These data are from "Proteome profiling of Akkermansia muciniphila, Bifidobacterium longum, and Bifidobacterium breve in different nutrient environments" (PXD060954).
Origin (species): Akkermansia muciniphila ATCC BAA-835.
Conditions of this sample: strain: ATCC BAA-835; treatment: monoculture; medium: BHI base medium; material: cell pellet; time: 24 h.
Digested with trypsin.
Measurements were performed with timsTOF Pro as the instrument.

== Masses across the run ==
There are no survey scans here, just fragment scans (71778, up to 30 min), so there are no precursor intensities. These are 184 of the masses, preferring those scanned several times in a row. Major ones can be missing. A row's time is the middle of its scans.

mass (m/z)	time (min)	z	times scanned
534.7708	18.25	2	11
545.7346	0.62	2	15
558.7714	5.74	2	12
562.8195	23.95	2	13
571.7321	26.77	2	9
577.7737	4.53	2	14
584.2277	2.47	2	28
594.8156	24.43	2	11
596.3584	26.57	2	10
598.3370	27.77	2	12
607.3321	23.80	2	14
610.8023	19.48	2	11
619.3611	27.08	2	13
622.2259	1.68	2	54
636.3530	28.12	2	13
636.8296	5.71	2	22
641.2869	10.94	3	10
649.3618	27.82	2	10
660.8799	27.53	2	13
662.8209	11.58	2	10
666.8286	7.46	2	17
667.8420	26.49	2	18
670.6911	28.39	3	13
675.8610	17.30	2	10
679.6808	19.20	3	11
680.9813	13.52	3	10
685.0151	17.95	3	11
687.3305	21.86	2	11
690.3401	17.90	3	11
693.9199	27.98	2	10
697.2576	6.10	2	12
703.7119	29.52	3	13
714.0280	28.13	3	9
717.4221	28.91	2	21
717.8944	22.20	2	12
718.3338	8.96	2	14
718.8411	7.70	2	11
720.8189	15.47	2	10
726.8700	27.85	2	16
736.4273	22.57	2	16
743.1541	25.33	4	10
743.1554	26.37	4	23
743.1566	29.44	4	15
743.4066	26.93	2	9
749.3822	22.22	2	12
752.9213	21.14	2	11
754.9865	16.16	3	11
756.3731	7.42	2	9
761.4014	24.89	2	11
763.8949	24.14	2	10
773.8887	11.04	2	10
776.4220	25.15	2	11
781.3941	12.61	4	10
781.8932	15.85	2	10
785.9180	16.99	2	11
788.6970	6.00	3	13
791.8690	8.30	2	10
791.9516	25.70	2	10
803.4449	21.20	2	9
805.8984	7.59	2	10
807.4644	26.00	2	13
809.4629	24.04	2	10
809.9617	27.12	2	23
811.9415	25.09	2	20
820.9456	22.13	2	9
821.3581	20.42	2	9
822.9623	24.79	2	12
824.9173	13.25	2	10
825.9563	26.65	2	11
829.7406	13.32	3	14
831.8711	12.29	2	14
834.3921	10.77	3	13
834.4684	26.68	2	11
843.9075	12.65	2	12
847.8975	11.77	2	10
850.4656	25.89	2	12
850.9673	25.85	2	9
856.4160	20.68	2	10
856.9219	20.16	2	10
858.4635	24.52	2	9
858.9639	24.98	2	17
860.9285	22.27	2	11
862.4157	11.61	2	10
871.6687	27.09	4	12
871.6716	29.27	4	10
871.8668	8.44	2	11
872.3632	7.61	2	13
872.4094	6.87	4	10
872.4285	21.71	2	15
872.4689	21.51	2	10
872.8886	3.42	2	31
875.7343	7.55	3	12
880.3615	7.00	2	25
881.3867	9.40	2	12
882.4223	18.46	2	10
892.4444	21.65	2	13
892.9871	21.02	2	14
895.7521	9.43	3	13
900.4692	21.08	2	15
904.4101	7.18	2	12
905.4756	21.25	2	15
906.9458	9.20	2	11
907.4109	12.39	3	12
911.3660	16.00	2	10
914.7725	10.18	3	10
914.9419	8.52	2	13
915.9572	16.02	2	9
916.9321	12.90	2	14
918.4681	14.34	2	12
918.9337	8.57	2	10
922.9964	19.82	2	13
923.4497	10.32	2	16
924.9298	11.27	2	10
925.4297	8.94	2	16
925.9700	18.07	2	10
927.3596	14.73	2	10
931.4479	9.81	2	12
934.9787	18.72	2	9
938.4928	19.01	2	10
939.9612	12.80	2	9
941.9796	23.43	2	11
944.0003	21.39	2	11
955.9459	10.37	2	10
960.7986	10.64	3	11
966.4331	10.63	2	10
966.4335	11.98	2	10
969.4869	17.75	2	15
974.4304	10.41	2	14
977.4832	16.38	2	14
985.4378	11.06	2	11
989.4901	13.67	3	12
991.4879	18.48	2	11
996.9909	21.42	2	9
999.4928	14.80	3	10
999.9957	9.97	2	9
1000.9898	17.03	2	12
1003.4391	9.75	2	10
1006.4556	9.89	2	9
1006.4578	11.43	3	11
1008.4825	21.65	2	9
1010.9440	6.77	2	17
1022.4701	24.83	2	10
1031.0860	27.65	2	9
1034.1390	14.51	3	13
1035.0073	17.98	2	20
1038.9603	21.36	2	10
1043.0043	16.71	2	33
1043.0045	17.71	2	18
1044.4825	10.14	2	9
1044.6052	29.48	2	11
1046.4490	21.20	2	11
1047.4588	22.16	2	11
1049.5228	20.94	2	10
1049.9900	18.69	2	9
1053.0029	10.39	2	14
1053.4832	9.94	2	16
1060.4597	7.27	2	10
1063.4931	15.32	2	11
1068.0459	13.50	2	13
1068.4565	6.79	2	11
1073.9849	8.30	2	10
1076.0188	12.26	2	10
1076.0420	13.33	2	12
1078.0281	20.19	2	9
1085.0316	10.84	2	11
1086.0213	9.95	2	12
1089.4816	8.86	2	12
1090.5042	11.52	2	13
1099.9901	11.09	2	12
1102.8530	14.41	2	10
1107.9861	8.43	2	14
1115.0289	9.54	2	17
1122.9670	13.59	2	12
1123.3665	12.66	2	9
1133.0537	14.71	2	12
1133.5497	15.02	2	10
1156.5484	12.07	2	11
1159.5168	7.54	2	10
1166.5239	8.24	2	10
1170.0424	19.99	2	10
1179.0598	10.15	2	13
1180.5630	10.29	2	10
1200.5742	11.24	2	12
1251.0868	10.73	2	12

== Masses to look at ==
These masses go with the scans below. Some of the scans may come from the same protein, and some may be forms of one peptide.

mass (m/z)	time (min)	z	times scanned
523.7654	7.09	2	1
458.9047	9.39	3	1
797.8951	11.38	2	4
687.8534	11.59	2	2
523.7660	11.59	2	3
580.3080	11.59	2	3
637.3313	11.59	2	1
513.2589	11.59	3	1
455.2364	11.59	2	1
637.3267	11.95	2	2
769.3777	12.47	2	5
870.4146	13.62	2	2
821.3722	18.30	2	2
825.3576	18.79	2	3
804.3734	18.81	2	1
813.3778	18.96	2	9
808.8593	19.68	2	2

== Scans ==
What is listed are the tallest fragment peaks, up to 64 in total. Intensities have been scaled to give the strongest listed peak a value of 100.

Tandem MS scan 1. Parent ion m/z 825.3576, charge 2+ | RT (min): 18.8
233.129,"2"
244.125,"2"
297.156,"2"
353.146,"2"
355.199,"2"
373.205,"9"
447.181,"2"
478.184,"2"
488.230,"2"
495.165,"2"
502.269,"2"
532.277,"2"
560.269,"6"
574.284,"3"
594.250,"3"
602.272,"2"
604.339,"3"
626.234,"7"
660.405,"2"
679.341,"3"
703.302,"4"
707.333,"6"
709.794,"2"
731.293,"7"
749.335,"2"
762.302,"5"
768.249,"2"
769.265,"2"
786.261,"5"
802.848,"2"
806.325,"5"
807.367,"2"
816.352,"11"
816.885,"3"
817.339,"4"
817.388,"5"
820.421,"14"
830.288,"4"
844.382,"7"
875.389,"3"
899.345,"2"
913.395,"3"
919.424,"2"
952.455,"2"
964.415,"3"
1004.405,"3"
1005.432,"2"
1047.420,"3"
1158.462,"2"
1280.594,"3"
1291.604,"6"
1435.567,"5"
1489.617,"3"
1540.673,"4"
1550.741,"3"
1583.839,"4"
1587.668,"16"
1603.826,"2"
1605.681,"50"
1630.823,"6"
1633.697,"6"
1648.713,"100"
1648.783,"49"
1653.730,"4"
Proposed sequence: LGPYEFIC(cam)TGDPEK and an aluminium ion in place of three protons (+23.958 Da), position not fixed by the fragments [40%]
Source protein: Glutamate decarboxylase (Amuc_0372, B2UN99), if the peptide is right
Annotation: y3 = 373.205 | y4 = 488.230 | y7 = 806.325 | y8 = 919.424 | b6 = 731.293 | b7 = 844.382 | b8 = 1004.405 | y3-H2O = 355.199 | a6 = 703.302 | precursor-H2O++ = 816.352

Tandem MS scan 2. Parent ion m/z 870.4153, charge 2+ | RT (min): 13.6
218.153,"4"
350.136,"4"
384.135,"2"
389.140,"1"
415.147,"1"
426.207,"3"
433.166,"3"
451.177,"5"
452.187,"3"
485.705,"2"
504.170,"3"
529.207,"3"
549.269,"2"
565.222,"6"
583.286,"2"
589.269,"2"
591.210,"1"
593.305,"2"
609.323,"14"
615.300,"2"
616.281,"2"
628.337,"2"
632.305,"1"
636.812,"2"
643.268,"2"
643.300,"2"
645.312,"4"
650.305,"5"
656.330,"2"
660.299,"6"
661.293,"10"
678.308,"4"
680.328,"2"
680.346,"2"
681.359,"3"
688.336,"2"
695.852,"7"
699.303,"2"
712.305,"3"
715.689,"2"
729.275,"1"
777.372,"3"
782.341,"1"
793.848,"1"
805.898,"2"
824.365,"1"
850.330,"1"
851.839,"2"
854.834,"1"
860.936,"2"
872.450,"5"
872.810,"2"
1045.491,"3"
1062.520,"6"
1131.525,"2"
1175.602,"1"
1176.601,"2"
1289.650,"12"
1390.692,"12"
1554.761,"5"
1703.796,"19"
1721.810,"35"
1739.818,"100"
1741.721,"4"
Proposed sequence: EGYTNIH(ox)TQAYEVAK [70%]
Source protein: Glutamate decarboxylase (Amuc_0372, B2UN99), if the peptide is right
Annotation: y2 = 218.153 | y5 = 609.323 | y9 = 1062.520 | y10 = 1175.602 | y11 = 1289.650 | y12 = 1390.692 | y12++ = 695.852 | y13++ = 777.372 | y14++ = 805.898 | b3 = 350.136 | b4 = 451.177 | b5 = 565.222 | b6 = 678.308 | b10 = 1131.525 | b12++ = 712.305 | y9-NH3 = 1045.491 | y11-NH3++ = 636.812 | b4-H2O = 433.166 | b6-H2O = 660.299 | b6-NH3 = 661.293 | precursor = 1739.818 | y10 isotope = 1176.601

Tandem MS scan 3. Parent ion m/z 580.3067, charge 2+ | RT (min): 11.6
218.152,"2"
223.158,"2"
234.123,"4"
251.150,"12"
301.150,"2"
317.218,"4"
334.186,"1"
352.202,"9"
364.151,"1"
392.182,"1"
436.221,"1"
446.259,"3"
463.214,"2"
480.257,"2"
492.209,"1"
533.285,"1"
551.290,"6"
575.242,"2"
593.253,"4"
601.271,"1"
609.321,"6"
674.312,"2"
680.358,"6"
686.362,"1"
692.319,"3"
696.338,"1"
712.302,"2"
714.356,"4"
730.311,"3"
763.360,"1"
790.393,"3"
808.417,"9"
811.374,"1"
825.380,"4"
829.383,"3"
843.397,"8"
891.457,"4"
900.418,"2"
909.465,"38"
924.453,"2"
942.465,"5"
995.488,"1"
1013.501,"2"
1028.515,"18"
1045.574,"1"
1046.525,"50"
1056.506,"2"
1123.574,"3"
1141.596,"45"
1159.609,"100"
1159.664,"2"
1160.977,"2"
Proposed sequence: IHTQAYEVAK [99%]
Source protein: Glutamate decarboxylase (Amuc_0372, B2UN99)
Annotation: y2 = 218.152 | y3 = 317.218 | y4 = 446.259 | y5 = 609.321 | y6 = 680.358 | y7 = 808.417 | y8 = 909.465 | y9 = 1046.525 | b2 = 251.150 | b3 = 352.202 | b4 = 480.257 | b5 = 551.290 | b6 = 714.356 | b7 = 843.397 | b8 = 942.465 | b9 = 1013.501 | y8-H2O = 891.457 | y9-H2O = 1028.515 | b3-H2O = 334.186 | b5-H2O = 533.285 | b6-H2O = 696.338 | b7-H2O = 825.380 | b8-H2O = 924.453 | b9-H2O = 995.488 | a2 = 223.158 | a6 = 686.362 | precursor = 1159.609 | int. TQA = 301.150 | int. AYE = 364.151 | int. YEV = 392.182 | int. AYEV = 463.214 | int. QAYE = 492.209

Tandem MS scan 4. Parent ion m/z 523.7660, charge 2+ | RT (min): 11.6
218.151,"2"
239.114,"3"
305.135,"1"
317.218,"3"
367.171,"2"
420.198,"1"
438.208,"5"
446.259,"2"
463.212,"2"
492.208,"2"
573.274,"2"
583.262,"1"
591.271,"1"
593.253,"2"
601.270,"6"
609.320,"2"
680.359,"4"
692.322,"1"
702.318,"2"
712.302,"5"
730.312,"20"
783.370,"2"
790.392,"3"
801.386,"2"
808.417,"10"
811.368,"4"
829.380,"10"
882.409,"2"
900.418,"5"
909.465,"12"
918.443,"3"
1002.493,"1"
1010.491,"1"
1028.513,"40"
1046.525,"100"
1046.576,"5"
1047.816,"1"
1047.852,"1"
Compared with scan 3, the neutral mass is about 113.08 Da lighter. Recurring here: scan 3's y2, y3, y4, y5, y6, y7 and y8. Shifted by that mass: scan 3's b3 to 239.114 (b2 here), b4 to 367.171 (b3 here), b5 to 438.208 (b4 here), b6 to 601.270 (b5 here), b7 to 730.312 (b6 here).
Proposed sequence: HTQAYEVAK [99%]
Source protein: Glutamate decarboxylase (Amuc_0372, B2UN99)
Annotation: y2 = 218.151 | y3 = 317.218 | y4 = 446.259 | y5 = 609.320 | y6 = 680.359 | y7 = 808.417 | y8 = 909.465 | b2 = 239.114 | b3 = 367.171 | b4 = 438.208 | b5 = 601.270 | b6 = 730.312 | b7 = 829.380 | b8 = 900.418 | b4-H2O = 420.198 | b5-H2O = 583.262 | b6-H2O = 712.302 | b7-H2O = 811.368 | b8-H2O = 882.409 | a5 = 573.274 | a6 = 702.318 | a7 = 801.386 | precursor = 1046.525 | int. QAYE = 492.208

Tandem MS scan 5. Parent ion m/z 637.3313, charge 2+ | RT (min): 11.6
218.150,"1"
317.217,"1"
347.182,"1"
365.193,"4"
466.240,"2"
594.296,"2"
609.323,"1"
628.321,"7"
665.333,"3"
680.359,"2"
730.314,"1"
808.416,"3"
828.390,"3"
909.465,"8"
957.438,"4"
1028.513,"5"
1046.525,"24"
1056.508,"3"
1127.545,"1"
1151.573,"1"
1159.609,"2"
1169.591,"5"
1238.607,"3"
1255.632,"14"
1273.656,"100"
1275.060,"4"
Against scan 3, this peptide measures about 114.05 Da heavier. Shared peaks include that scan's y2, y3, y5, y6, y7, y8 and y9. Shifted by that mass: scan 3's b2 to 365.193 (b3 here), b3 to 466.240 (b4 here), b4 to 594.296 (b5 here), b5 to 665.333 (b6 here), b6 to 828.390 (b7 here).
Proposed sequence: NIHTQAYEVAK [99%]
Source protein: Glutamate decarboxylase (Amuc_0372, B2UN99)
Annotation: y2 = 218.150 | y3 = 317.217 | y5 = 609.323 | y6 = 680.359 | y7 = 808.416 | y8 = 909.465 | y9 = 1046.525 | y10 = 1159.609 | b3 = 365.193 | b4 = 466.240 | b5 = 594.296 | b6 = 665.333 | b7 = 828.390 | b8 = 957.438 | b9 = 1056.508 | b10 = 1127.545 | y9-H2O = 1028.513 | b3-H2O = 347.182 | precursor-H2O++ = 628.321 | precursor = 1273.656

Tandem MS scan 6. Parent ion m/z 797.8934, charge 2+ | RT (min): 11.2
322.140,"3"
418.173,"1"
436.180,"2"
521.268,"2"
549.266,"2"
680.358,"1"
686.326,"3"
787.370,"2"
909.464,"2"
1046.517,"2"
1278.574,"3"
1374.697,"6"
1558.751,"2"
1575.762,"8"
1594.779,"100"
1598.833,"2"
Against scan 5, this peptide measures about 321.12 Da heavier. Shared peaks include that scan's y6, y8 and y9. Moved by the same mass: scan 5's b3 to 686.326 (b6 here), b4 to 787.370 (b7 here), b8 to 1278.574 (b11 here).
Proposed sequence: GYTNIHTQAYEVAK [99%]
Source protein: Glutamate decarboxylase (Amuc_0372, B2UN99)
Annotation: y6 = 680.358 | y8 = 909.464 | y9 = 1046.517 | y12 = 1374.697 | b3 = 322.140 | b4 = 436.180 | b5 = 549.266 | b6 = 686.326 | b7 = 787.370 | b11 = 1278.574 | b4-H2O = 418.173 | a5 = 521.268 | precursor = 1594.779

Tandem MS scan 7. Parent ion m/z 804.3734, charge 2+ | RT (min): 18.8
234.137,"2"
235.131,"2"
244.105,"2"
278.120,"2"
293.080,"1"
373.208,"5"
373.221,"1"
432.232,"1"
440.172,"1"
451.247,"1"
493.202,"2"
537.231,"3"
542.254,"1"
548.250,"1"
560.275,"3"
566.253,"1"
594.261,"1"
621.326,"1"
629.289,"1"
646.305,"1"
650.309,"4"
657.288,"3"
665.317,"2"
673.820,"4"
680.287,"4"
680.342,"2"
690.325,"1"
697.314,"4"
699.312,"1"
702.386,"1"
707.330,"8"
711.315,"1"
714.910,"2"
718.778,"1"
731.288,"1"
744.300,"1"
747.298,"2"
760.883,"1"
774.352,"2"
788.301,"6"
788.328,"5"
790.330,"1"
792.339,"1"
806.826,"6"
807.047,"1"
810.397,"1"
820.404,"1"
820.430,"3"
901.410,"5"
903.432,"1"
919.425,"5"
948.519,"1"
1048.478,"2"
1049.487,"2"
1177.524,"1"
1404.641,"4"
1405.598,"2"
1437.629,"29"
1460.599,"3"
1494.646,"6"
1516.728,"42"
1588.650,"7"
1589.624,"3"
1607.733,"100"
Proposed sequence: LGPYEFIC(cam)T(-h2o)GDPEK [55%]; LGPYEFIC(cam)TGD(-h2o)PEK [30%]
These differ only in where the modification sits.
Source protein: Glutamate decarboxylase (Amuc_0372, B2UN99)
Annotation, assuming the first: y3 = 373.208 | y7 = 788.328 | y8 = 901.410 | y9 = 1048.478 | y10 = 1177.524 | y12 = 1437.629 | y13 = 1494.646 | b5 = 560.275 | b6 = 707.330 | b7 = 820.430 | b5-H2O = 542.254 | precursor = 1607.733 | int. PYEF = 537.231 | y9 isotope = 1049.487

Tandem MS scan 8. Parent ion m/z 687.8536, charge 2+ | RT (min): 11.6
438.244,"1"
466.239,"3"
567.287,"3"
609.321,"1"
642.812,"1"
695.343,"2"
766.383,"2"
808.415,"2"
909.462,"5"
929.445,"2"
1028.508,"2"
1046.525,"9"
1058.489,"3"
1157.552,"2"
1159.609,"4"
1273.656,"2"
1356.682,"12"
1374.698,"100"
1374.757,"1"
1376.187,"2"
Against scan 5, this peptide measures about 101.04 Da heavier. Recurring here: scan 5's y5, y7, y8, y9 and y10. Moved by the same mass: scan 5's b3 to 466.239 (b4 here), b4 to 567.287 (b5 here), b5 to 695.343 (b6 here), b6 to 766.383 (b7 here), b7 to 929.445 (b8 here).
Proposed sequence: TNIHTQAYEVAK [99%]
Source protein: Glutamate decarboxylase (Amuc_0372, B2UN99)
Annotation: y5 = 609.321 | y7 = 808.415 | y8 = 909.462 | y9 = 1046.525 | y10 = 1159.609 | y11 = 1273.656 | b4 = 466.239 | b5 = 567.287 | b6 = 695.343 | b7 = 766.383 | b8 = 929.445 | b9 = 1058.489 | b10 = 1157.552 | y9-H2O = 1028.508 | a4 = 438.244 | precursor = 1374.698

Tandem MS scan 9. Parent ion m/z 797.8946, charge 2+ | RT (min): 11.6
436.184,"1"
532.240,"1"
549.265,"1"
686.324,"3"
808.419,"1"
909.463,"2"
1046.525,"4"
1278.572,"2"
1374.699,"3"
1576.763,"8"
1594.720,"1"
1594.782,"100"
Same precursor as scan 6 and at about the same time. The peaks in common include scan 6's b4, b5, b6, b11, y8, y9 and y12.
Proposed sequence: GYTNIHTQAYEVAK [90%]
Source protein: Glutamate decarboxylase (Amuc_0372, B2UN99)
Annotation: y7 = 808.419 | y8 = 909.463 | y9 = 1046.525 | y12 = 1374.699 | b4 = 436.184 | b5 = 549.265 | b6 = 686.324 | b11 = 1278.572 | b5-NH3 = 532.240 | precursor = 1594.782

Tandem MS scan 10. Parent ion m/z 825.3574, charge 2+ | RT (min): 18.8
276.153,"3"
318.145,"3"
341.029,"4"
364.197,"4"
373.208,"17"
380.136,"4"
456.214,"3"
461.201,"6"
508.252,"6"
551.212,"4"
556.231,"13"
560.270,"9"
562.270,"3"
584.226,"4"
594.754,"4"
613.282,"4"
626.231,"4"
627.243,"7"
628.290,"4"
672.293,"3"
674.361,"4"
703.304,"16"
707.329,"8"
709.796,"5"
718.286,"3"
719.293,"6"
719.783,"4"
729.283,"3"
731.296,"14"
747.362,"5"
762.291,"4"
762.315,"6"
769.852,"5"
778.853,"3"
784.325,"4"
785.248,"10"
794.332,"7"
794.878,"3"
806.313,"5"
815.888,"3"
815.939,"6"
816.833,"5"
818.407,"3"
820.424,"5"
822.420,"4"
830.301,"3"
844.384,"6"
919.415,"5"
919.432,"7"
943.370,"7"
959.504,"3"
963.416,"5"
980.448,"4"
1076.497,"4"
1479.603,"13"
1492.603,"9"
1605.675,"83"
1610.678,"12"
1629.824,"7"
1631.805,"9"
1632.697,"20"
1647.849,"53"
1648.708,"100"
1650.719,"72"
Proposed sequence: LGPYEFIC(cam)TGDPEK with an aluminium ion in place of three protons (+23.958 Da) (unlocalised) [40%]
Source protein: Glutamate decarboxylase (Amuc_0372, B2UN99), if the peptide is right
Annotation: y2 = 276.153 | y3 = 373.208 | y7 = 830.301 | y8 = 943.370 | y12 = 1479.603 | b5 = 560.270 | b6 = 707.329 | b7 = 820.424 | b8 = 980.448 | y5-H2O = 551.212 | y12-H2O++ = 731.296 | precursor-NH3++ = 816.833

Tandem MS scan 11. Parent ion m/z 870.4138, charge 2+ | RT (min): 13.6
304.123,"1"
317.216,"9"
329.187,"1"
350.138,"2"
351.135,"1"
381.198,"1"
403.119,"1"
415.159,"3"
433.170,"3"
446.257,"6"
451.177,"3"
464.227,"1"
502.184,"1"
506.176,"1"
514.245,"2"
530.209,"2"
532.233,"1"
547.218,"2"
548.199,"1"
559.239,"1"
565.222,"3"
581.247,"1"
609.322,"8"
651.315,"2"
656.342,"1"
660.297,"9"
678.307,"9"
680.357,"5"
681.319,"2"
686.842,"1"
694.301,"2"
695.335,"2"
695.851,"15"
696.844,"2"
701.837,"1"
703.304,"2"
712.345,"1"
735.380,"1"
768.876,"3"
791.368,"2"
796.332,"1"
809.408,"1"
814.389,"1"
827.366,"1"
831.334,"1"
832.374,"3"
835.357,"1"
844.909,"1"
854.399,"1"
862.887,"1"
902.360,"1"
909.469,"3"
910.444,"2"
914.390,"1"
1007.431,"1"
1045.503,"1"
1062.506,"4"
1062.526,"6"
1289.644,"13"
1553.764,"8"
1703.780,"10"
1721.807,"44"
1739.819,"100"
Compared with scan 5, the neutral mass is about 466.16 Da heavier. Shared peaks include that scan's y3, y5, y6 and y8.
Proposed sequence: EGYTNIH(ox)TQAYEVAK [90%]
Source protein: Glutamate decarboxylase (Amuc_0372, B2UN99)
Annotation: y3 = 317.216 | y4 = 446.257 | y5 = 609.322 | y6 = 680.357 | y8 = 909.469 | y9 = 1062.526 | y11 = 1289.644 | y12++ = 695.851 | y13 = 1553.764 | b3 = 350.138 | b4 = 451.177 | b5 = 565.222 | b6 = 678.307 | y9-NH3 = 1045.503 | y12-H2O++ = 686.842 | y13-NH3++ = 768.876 | b4-H2O = 433.170 | b5-H2O = 547.218 | b5-NH3 = 548.199 | b6-H2O = 660.297 | b8-H2O = 914.390 | b12-H2O++ = 703.304 | precursor = 1739.819

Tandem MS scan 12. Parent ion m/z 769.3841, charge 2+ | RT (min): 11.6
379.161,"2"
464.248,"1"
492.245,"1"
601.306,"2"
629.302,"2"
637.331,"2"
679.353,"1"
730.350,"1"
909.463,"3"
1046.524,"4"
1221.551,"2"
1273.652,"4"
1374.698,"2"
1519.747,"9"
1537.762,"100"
Against scan 6, this peptide measures about 57.02 Da lighter. Recurring here: that scan's y8, y9 and y12. Moved by the same mass: scan 6's b4 to 379.161 (b3 here), b5 to 492.245 (b4 here), b6 to 629.302 (b5 here), b7 to 730.350 (b6 here), b11 to 1221.551 (b10 here).
Proposed sequence: YTNIHTQAYEVAK [99%]
Source protein: Glutamate decarboxylase (Amuc_0372, B2UN99)
Annotation: y8 = 909.463 | y9 = 1046.524 | y11 = 1273.652 | y11++ = 637.331 | y12 = 1374.698 | b3 = 379.161 | b4 = 492.245 | b5 = 629.302 | b6 = 730.350 | b10 = 1221.551 | a4 = 464.248 | a5 = 601.306 | precursor = 1537.762

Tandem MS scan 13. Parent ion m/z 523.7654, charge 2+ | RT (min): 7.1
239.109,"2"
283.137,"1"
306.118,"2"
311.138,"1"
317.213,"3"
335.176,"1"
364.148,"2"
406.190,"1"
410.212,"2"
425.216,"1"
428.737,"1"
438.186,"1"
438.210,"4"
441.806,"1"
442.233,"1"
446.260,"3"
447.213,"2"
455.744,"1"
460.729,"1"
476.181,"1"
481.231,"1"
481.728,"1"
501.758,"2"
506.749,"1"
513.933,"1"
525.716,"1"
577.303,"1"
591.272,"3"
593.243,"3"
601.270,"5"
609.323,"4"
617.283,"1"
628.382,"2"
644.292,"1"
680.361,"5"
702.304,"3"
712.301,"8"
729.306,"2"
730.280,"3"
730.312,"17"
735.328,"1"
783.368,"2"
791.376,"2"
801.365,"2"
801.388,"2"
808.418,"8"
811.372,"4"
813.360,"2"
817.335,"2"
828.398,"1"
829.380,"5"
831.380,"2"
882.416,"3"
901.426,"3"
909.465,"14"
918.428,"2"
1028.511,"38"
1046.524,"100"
The same precursor as scan 4, but 5 min earlier. The peaks in common include that scan's b6, b7, y3, y4, y5, y6, y7 and y8.
Proposed sequence: HTQAYEVAK [99%]
Source protein: Glutamate decarboxylase (Amuc_0372, B2UN99)
Annotation: y3 = 317.213 | y4 = 446.260 | y5 = 609.323 | y6 = 680.361 | y7 = 808.418 | y8 = 909.465 | b2 = 239.109 | b4 = 438.210 | b5 = 601.270 | b6 = 730.312 | b7 = 829.380 | b6-H2O = 712.301 | b7-H2O = 811.372 | b7-H2O++ = 406.190 | b8-H2O = 882.416 | a4 = 410.212 | a7 = 801.388 | precursor = 1046.524 | int. AYE = 364.148

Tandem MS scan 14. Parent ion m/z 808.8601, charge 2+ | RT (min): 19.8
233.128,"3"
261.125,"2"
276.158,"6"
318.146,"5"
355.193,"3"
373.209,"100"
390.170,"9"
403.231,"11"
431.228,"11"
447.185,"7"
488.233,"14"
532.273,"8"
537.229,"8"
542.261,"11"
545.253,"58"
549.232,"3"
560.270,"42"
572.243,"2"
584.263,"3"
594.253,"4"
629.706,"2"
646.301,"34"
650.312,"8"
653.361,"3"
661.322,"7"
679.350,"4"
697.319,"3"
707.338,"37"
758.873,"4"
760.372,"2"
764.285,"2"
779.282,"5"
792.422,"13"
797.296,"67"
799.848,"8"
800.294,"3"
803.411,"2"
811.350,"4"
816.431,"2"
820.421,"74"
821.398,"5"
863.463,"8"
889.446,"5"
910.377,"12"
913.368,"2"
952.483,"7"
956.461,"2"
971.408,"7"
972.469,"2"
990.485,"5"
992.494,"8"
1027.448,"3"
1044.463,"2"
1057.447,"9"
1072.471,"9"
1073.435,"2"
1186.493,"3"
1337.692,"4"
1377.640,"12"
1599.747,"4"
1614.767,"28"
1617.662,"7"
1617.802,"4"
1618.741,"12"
Proposed sequence: LGPYEFIC(triox)TGDPEK [90%]
Source protein: Glutamate decarboxylase (Amuc_0372, B2UN99)
Annotation: y2 = 276.158 | y3 = 373.209 | y4 = 488.233 | y5 = 545.253 | y6 = 646.301 | y7 = 797.296 | y8 = 910.377 | y9 = 1057.447 | y10 = 1186.493 | b4 = 431.228 | b5 = 560.270 | b6 = 707.338 | b7 = 820.421 | b8 = 971.408 | b9 = 1072.471 | y3-H2O = 355.193 | y7-H2O = 779.282 | y8-NH3++ = 447.185 | b5-H2O = 542.261 | a4 = 403.231 | a5 = 532.273 | a7 = 792.422 | a9 = 1044.463 | precursor-H2O++ = 799.848 | int. PY-CO = 233.128 | int. PY = 261.125 | int. GPY = 318.146 | int. PYEF = 537.229 | int. PYEFI = 650.312

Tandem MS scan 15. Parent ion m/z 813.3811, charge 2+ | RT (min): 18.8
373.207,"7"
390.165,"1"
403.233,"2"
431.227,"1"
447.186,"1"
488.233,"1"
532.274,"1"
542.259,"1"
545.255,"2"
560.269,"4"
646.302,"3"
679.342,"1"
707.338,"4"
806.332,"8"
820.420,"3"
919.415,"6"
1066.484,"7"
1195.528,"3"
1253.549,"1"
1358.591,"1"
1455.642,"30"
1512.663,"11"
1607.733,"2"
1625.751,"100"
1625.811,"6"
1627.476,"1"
Compared with scan 14, the neutral mass is about 9.04 Da heavier. The peaks in common include scan 14's b4, b5, b6, b7, y3, y4, y5 and y6. Moved by the same mass: that scan's y7 to 806.332, y8 to 919.415, y9 to 1066.484, y10 to 1195.528.
Proposed sequence: LGPYEFIC(cam)TGDPEK [99%]
Source protein: Glutamate decarboxylase (Amuc_0372, B2UN99)
Annotation: y3 = 373.207 | y4 = 488.233 | y5 = 545.255 | y6 = 646.302 | y7 = 806.332 | y8 = 919.415 | y9 = 1066.484 | y10 = 1195.528 | y11 = 1358.591 | y12 = 1455.642 | y13 = 1512.663 | b4 = 431.227 | b5 = 560.269 | b6 = 707.338 | b7 = 820.420 | b11 = 1253.549 | b5-H2O = 542.259 | a4 = 403.233 | a5 = 532.274 | a6 = 679.342 | precursor = 1625.751 | int. PYE = 390.165 | int. GPYE = 447.186

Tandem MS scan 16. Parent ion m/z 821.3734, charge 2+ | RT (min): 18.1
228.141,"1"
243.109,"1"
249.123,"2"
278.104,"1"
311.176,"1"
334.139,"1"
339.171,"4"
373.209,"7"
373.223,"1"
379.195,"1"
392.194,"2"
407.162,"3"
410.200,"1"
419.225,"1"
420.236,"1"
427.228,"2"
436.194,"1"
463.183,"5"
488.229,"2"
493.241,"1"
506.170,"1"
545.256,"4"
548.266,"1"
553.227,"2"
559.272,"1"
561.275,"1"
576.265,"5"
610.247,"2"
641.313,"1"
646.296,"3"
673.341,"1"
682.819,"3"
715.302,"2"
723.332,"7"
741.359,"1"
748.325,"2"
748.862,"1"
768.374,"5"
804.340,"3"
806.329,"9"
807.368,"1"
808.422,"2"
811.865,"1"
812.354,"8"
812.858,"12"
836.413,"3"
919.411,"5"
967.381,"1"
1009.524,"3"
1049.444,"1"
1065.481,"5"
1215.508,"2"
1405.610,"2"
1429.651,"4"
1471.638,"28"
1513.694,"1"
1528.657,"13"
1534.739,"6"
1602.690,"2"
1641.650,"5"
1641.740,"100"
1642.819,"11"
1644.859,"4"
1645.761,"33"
Compared with scan 15, the neutral mass is about 15.98 Da heavier. Recurring here: scan 15's y3, y4, y5, y6, y7 and y8. Shifted by that mass: that scan's b5 to 576.265, b6 to 723.332, b7 to 836.413, y12 to 1471.638, y13 to 1528.657.
Proposed sequence: LGP(ox)YEFIC(cam)TGDPEK [70%]
Source protein: Glutamate decarboxylase (Amuc_0372, B2UN99), if the peptide is right
Annotation: y3 = 373.209 | y4 = 488.229 | y5 = 545.256 | y6 = 646.296 | y7 = 806.329 | y8 = 919.411 | y12 = 1471.638 | y13 = 1528.657 | b5 = 576.265 | b6 = 723.332 | b7 = 836.413 | y9-NH3 = 1049.444 | a5 = 548.266 | a7 = 808.422 | precursor-NH3++ = 812.858 | precursor = 1641.740 | int. GP(ox)Y = 334.139 | int. GP(ox)YE = 463.183 | int. P(ox)YEF = 553.227

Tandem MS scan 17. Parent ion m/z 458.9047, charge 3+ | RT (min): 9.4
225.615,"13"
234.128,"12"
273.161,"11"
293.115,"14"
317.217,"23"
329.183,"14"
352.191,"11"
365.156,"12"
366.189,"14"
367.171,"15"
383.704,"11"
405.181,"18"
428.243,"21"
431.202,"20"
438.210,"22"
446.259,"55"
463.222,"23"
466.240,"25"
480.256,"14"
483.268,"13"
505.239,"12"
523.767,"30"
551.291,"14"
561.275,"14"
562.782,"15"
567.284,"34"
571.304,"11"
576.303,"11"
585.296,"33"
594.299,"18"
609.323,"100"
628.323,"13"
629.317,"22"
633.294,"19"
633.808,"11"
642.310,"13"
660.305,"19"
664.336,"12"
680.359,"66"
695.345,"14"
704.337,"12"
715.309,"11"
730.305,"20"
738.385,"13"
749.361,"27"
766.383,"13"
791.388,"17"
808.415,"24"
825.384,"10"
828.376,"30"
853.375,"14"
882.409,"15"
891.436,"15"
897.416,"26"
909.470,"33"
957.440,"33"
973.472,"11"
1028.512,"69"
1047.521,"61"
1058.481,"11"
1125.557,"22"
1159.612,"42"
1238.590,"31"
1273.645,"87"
Same neutral mass as scan 8, at another charge, but 2 min earlier. Recurring here: that scan's b6, b7, b9, y5, y7, y8, y10 and y11.
Proposed sequence: TNIHTQAYEVAK [99%]
Source protein: Glutamate decarboxylase (Amuc_0372, B2UN99)
Annotation: y3 = 317.217 | y4 = 446.259 | y5 = 609.323 | y6 = 680.359 | y7 = 808.415 | y8 = 909.470 | y9++ = 523.767 | y10 = 1159.612 | y11 = 1273.645 | b3 = 329.183 | b4 = 466.240 | b5 = 567.284 | b6 = 695.345 | b7 = 766.383 | b9 = 1058.481 | y4-H2O = 428.243 | y7-NH3 = 791.388 | y9-H2O = 1028.512 | y10-H2O++ = 571.304 | y11-H2O++ = 628.323 | b7-NH3 = 749.361 | a7 = 738.385 | int. YE = 293.115 | int. HTQ = 367.171 | int. HTQA = 438.210 | int. IHTQ = 480.256

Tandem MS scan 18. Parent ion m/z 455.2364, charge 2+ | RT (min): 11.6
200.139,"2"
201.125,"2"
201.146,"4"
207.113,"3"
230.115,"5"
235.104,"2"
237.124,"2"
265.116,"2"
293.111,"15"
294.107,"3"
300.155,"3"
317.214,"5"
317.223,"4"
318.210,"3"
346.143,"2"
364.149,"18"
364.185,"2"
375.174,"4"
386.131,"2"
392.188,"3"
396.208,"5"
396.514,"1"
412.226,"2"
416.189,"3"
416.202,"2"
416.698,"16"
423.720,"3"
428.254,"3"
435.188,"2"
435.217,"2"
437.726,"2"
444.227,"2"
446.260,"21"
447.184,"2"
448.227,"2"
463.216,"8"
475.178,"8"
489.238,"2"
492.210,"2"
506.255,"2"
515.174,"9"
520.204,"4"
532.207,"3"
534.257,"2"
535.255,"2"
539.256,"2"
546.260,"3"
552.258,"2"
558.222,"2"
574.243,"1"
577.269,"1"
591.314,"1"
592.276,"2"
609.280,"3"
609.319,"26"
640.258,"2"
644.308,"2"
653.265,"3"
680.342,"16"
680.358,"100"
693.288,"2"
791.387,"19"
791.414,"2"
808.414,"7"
Relative to scan 13, the neutral mass is about 137.06 Da lighter. Shared peaks include scan 13's y3, y4, y5, y6 and y7.
Proposed sequence: TQAYEVAK [99%]
Source protein: Glutamate decarboxylase (Amuc_0372, B2UN99)
Annotation: y3 = 317.214 | y4 = 446.260 | y5 = 609.319 | y6 = 680.358 | y7 = 808.414 | b2 = 230.115 | y2-H2O = 200.139 | y2-NH3 = 201.125 | y4-H2O = 428.254 | y5-H2O = 591.314 | y7-NH3 = 791.387 | b4-NH3 = 447.184 | int. YE-CO = 265.116 | int. YE = 293.111 | int. EVA = 300.155 | int. AYE = 364.149 | int. AYEV = 463.216

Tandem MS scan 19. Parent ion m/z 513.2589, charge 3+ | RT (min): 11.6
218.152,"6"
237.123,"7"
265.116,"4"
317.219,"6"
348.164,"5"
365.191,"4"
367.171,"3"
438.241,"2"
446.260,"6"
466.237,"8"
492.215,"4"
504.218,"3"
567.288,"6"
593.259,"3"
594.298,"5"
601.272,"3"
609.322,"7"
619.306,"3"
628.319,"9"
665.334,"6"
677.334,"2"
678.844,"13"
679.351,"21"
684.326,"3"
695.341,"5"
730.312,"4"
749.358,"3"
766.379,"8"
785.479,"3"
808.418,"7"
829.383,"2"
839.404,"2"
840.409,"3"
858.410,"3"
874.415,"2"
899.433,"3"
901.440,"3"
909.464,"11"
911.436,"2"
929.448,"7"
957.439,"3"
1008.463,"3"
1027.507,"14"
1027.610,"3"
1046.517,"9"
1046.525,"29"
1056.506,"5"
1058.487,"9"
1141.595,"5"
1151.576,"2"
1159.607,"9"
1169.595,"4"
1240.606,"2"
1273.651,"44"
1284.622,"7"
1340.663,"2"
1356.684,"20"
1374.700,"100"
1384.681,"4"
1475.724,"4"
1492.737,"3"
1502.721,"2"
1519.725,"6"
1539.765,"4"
Same neutral mass as scan 12, at another charge and at about the same time. Recurring here: scan 12's y8, y9, y11 and y12.
Proposed sequence: YTNIHTQAYEVAK [99%]
Source protein: Glutamate decarboxylase (Amuc_0372, B2UN99)
Annotation: y2 = 218.152 | y3 = 317.219 | y4 = 446.260 | y5 = 609.322 | y7 = 808.418 | y8 = 909.464 | y9 = 1046.525 | y10 = 1159.607 | y11 = 1273.651 | y12 = 1374.700 | b2 = 265.116 | b7 = 858.410 | b8 = 929.448 | y10-H2O = 1141.595 | y11-H2O++ = 628.319 | y12-H2O = 1356.684 | y12-H2O++ = 678.844 | b8-H2O = 911.436 | a2 = 237.123 | int. NIH = 365.191 | int. HTQ = 367.171 | int. TNIH = 466.237

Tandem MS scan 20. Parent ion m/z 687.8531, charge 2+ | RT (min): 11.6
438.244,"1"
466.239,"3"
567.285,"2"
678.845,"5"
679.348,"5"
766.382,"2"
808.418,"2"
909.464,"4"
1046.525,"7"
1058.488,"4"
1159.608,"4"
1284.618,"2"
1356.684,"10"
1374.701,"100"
The same neutral mass as scan 17, in a different charge state, but 2 min later. Shared peaks include scan 17's b4, b5, b7, b9, y7, y8 and y10.
Proposed sequence: TNIHTQAYEVAK [99%]
Source protein: Glutamate decarboxylase (Amuc_0372, B2UN99)
Annotation: y7 = 808.418 | y8 = 909.464 | y9 = 1046.525 | y10 = 1159.608 | b4 = 466.239 | b5 = 567.285 | b7 = 766.382 | b9 = 1058.488 | a4 = 438.244 | precursor-H2O++ = 678.845 | precursor = 1374.701 | precursor-H2O++ isotope = 679.348

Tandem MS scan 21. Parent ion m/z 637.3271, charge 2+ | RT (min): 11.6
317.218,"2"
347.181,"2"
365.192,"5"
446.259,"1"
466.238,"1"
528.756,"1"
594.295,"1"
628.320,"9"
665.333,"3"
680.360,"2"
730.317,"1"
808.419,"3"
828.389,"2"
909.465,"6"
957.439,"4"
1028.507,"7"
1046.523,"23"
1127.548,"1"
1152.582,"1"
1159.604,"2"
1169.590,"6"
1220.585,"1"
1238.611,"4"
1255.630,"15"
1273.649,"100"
Same precursor as scan 5 and at about the same time. Shared peaks include scan 5's b8, b10, y3, y6, y7, y8, y9 and y10.
Proposed sequence: NIHTQAYEVAK [99%]
Source protein: Glutamate decarboxylase (Amuc_0372, B2UN99)
Annotation: y3 = 317.218 | y4 = 446.259 | y6 = 680.360 | y7 = 808.419 | y8 = 909.465 | y9 = 1046.523 | y10 = 1159.604 | b3 = 365.192 | b4 = 466.238 | b5 = 594.295 | b6 = 665.333 | b7 = 828.389 | b8 = 957.439 | b9++ = 528.756 | b10 = 1127.548 | y9-H2O = 1028.507 | b3-H2O = 347.181 | precursor-H2O++ = 628.320 | precursor = 1273.649

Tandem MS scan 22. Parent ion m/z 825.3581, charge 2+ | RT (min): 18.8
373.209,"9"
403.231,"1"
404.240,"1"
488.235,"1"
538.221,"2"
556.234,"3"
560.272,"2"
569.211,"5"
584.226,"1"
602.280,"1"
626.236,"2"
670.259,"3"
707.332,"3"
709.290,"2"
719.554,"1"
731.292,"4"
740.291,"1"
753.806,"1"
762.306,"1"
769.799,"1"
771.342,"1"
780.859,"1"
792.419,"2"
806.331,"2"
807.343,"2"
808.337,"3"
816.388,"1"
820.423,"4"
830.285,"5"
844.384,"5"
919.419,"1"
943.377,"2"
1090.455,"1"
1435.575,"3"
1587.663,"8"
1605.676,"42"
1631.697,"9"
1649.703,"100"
Against scan 15, this peptide measures about 23.95 Da heavier. Recurring here: scan 15's b5, b6, b7 and y3. Shifted by that mass: that scan's y5 to 569.211, y6 to 670.259, y7 to 830.285, y8 to 943.377, y9 to 1090.455.
Proposed sequence: LGPYEFIC(cam)TGDPEK with an aluminium ion in place of three protons (+23.958 Da); the site is not settled [90%]
Source protein: Glutamate decarboxylase (Amuc_0372, B2UN99)
Annotation: y3 = 373.209 | y5 = 569.211 | y6 = 670.259 | y7 = 830.285 | y8 = 943.377 | y9 = 1090.455 | y12++ = 740.291 | b5 = 560.272 | b6 = 707.332 | b7 = 820.423 | y12-H2O++ = 731.292 | precursor = 1649.703

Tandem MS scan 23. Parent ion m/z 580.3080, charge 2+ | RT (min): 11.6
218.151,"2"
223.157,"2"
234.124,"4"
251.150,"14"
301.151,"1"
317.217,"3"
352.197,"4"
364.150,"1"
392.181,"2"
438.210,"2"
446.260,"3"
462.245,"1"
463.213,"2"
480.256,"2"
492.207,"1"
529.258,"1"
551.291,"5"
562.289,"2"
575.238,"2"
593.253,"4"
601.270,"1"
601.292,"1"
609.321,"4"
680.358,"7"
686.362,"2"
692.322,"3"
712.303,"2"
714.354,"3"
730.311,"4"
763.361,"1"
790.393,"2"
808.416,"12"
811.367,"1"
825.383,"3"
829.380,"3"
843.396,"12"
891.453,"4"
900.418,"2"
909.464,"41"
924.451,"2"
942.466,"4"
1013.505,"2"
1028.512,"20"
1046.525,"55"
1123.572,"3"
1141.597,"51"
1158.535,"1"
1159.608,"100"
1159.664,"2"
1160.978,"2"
The same precursor as scan 3 and at about the same time. Recurring here: scan 3's y2, y3, y4, y5, y6, y7, y8 and y9.
Proposed sequence: IHTQAYEVAK [99%]
Source protein: Glutamate decarboxylase (Amuc_0372, B2UN99)
Annotation: y2 = 218.151 | y3 = 317.217 | y4 = 446.260 | y5 = 609.321 | y6 = 680.358 | y7 = 808.416 | y8 = 909.464 | y9 = 1046.525 | b2 = 251.150 | b3 = 352.197 | b4 = 480.256 | b5 = 551.291 | b6 = 714.354 | b7 = 843.396 | b8 = 942.466 | b9 = 1013.505 | y8-H2O = 891.453 | y9-H2O = 1028.512 | b4-H2O = 462.245 | b7-H2O = 825.383 | b8-H2O = 924.451 | a2 = 223.157 | a6 = 686.362 | precursor = 1159.608 | int. TQA = 301.151 | int. AYE = 364.150 | int. YEV = 392.181 | int. HTQA = 438.210 | int. QAYE = 492.207

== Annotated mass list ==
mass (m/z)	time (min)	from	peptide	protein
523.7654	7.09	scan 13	HTQAYEVAK	Glutamate decarboxylase (B2UN99)
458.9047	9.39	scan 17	TNIHTQAYEVAK	Glutamate decarboxylase (B2UN99)
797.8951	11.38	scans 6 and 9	GYTNIHTQAYEVAK	Glutamate decarboxylase (B2UN99)
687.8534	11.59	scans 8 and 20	TNIHTQAYEVAK	Glutamate decarboxylase (B2UN99)
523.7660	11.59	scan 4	HTQAYEVAK	Glutamate decarboxylase (B2UN99)
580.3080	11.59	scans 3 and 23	IHTQAYEVAK	Glutamate decarboxylase (B2UN99)
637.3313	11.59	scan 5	NIHTQAYEVAK	Glutamate decarboxylase (B2UN99)
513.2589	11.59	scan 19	YTNIHTQAYEVAK	Glutamate decarboxylase (B2UN99)
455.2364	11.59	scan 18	TQAYEVAK	Glutamate decarboxylase (B2UN99)
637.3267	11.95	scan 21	NIHTQAYEVAK	Glutamate decarboxylase (B2UN99)
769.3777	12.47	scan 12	YTNIHTQAYEVAK	Glutamate decarboxylase (B2UN99)
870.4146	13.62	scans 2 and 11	EGYTNIH(ox)TQAYEVAK	Glutamate decarboxylase (B2UN99)
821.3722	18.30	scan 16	LGP(ox)YEFIC(cam)TGDPEK (uncertain)	Glutamate decarboxylase (B2UN99), if the peptide is right
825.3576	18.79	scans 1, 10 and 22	LGPYEFIC(cam)TGDPEK + an aluminium ion in place of three protons (+23.958 Da) (site open)	Glutamate decarboxylase (B2UN99)
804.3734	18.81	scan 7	LGPYEFIC(cam)T(-h2o)GDPEK (site uncertain)	Glutamate decarboxylase (B2UN99)
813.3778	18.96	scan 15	LGPYEFIC(cam)TGDPEK	Glutamate decarboxylase (B2UN99)
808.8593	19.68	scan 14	LGPYEFIC(triox)TGDPEK	Glutamate decarboxylase (B2UN99)

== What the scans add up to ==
- Scans 3, 4, 5, 6, 7, 8, 9, 11, 12, 13, 14, 15, 17, 18, 19, 20, 21, 22 and 23: 9 peptides of Glutamate decarboxylase (Amuc_0372, B2UN99). These scans cover residues 335-349 and 358-371 of its 466 residues. Scans 1, 2, 10 and 16 may belong here too.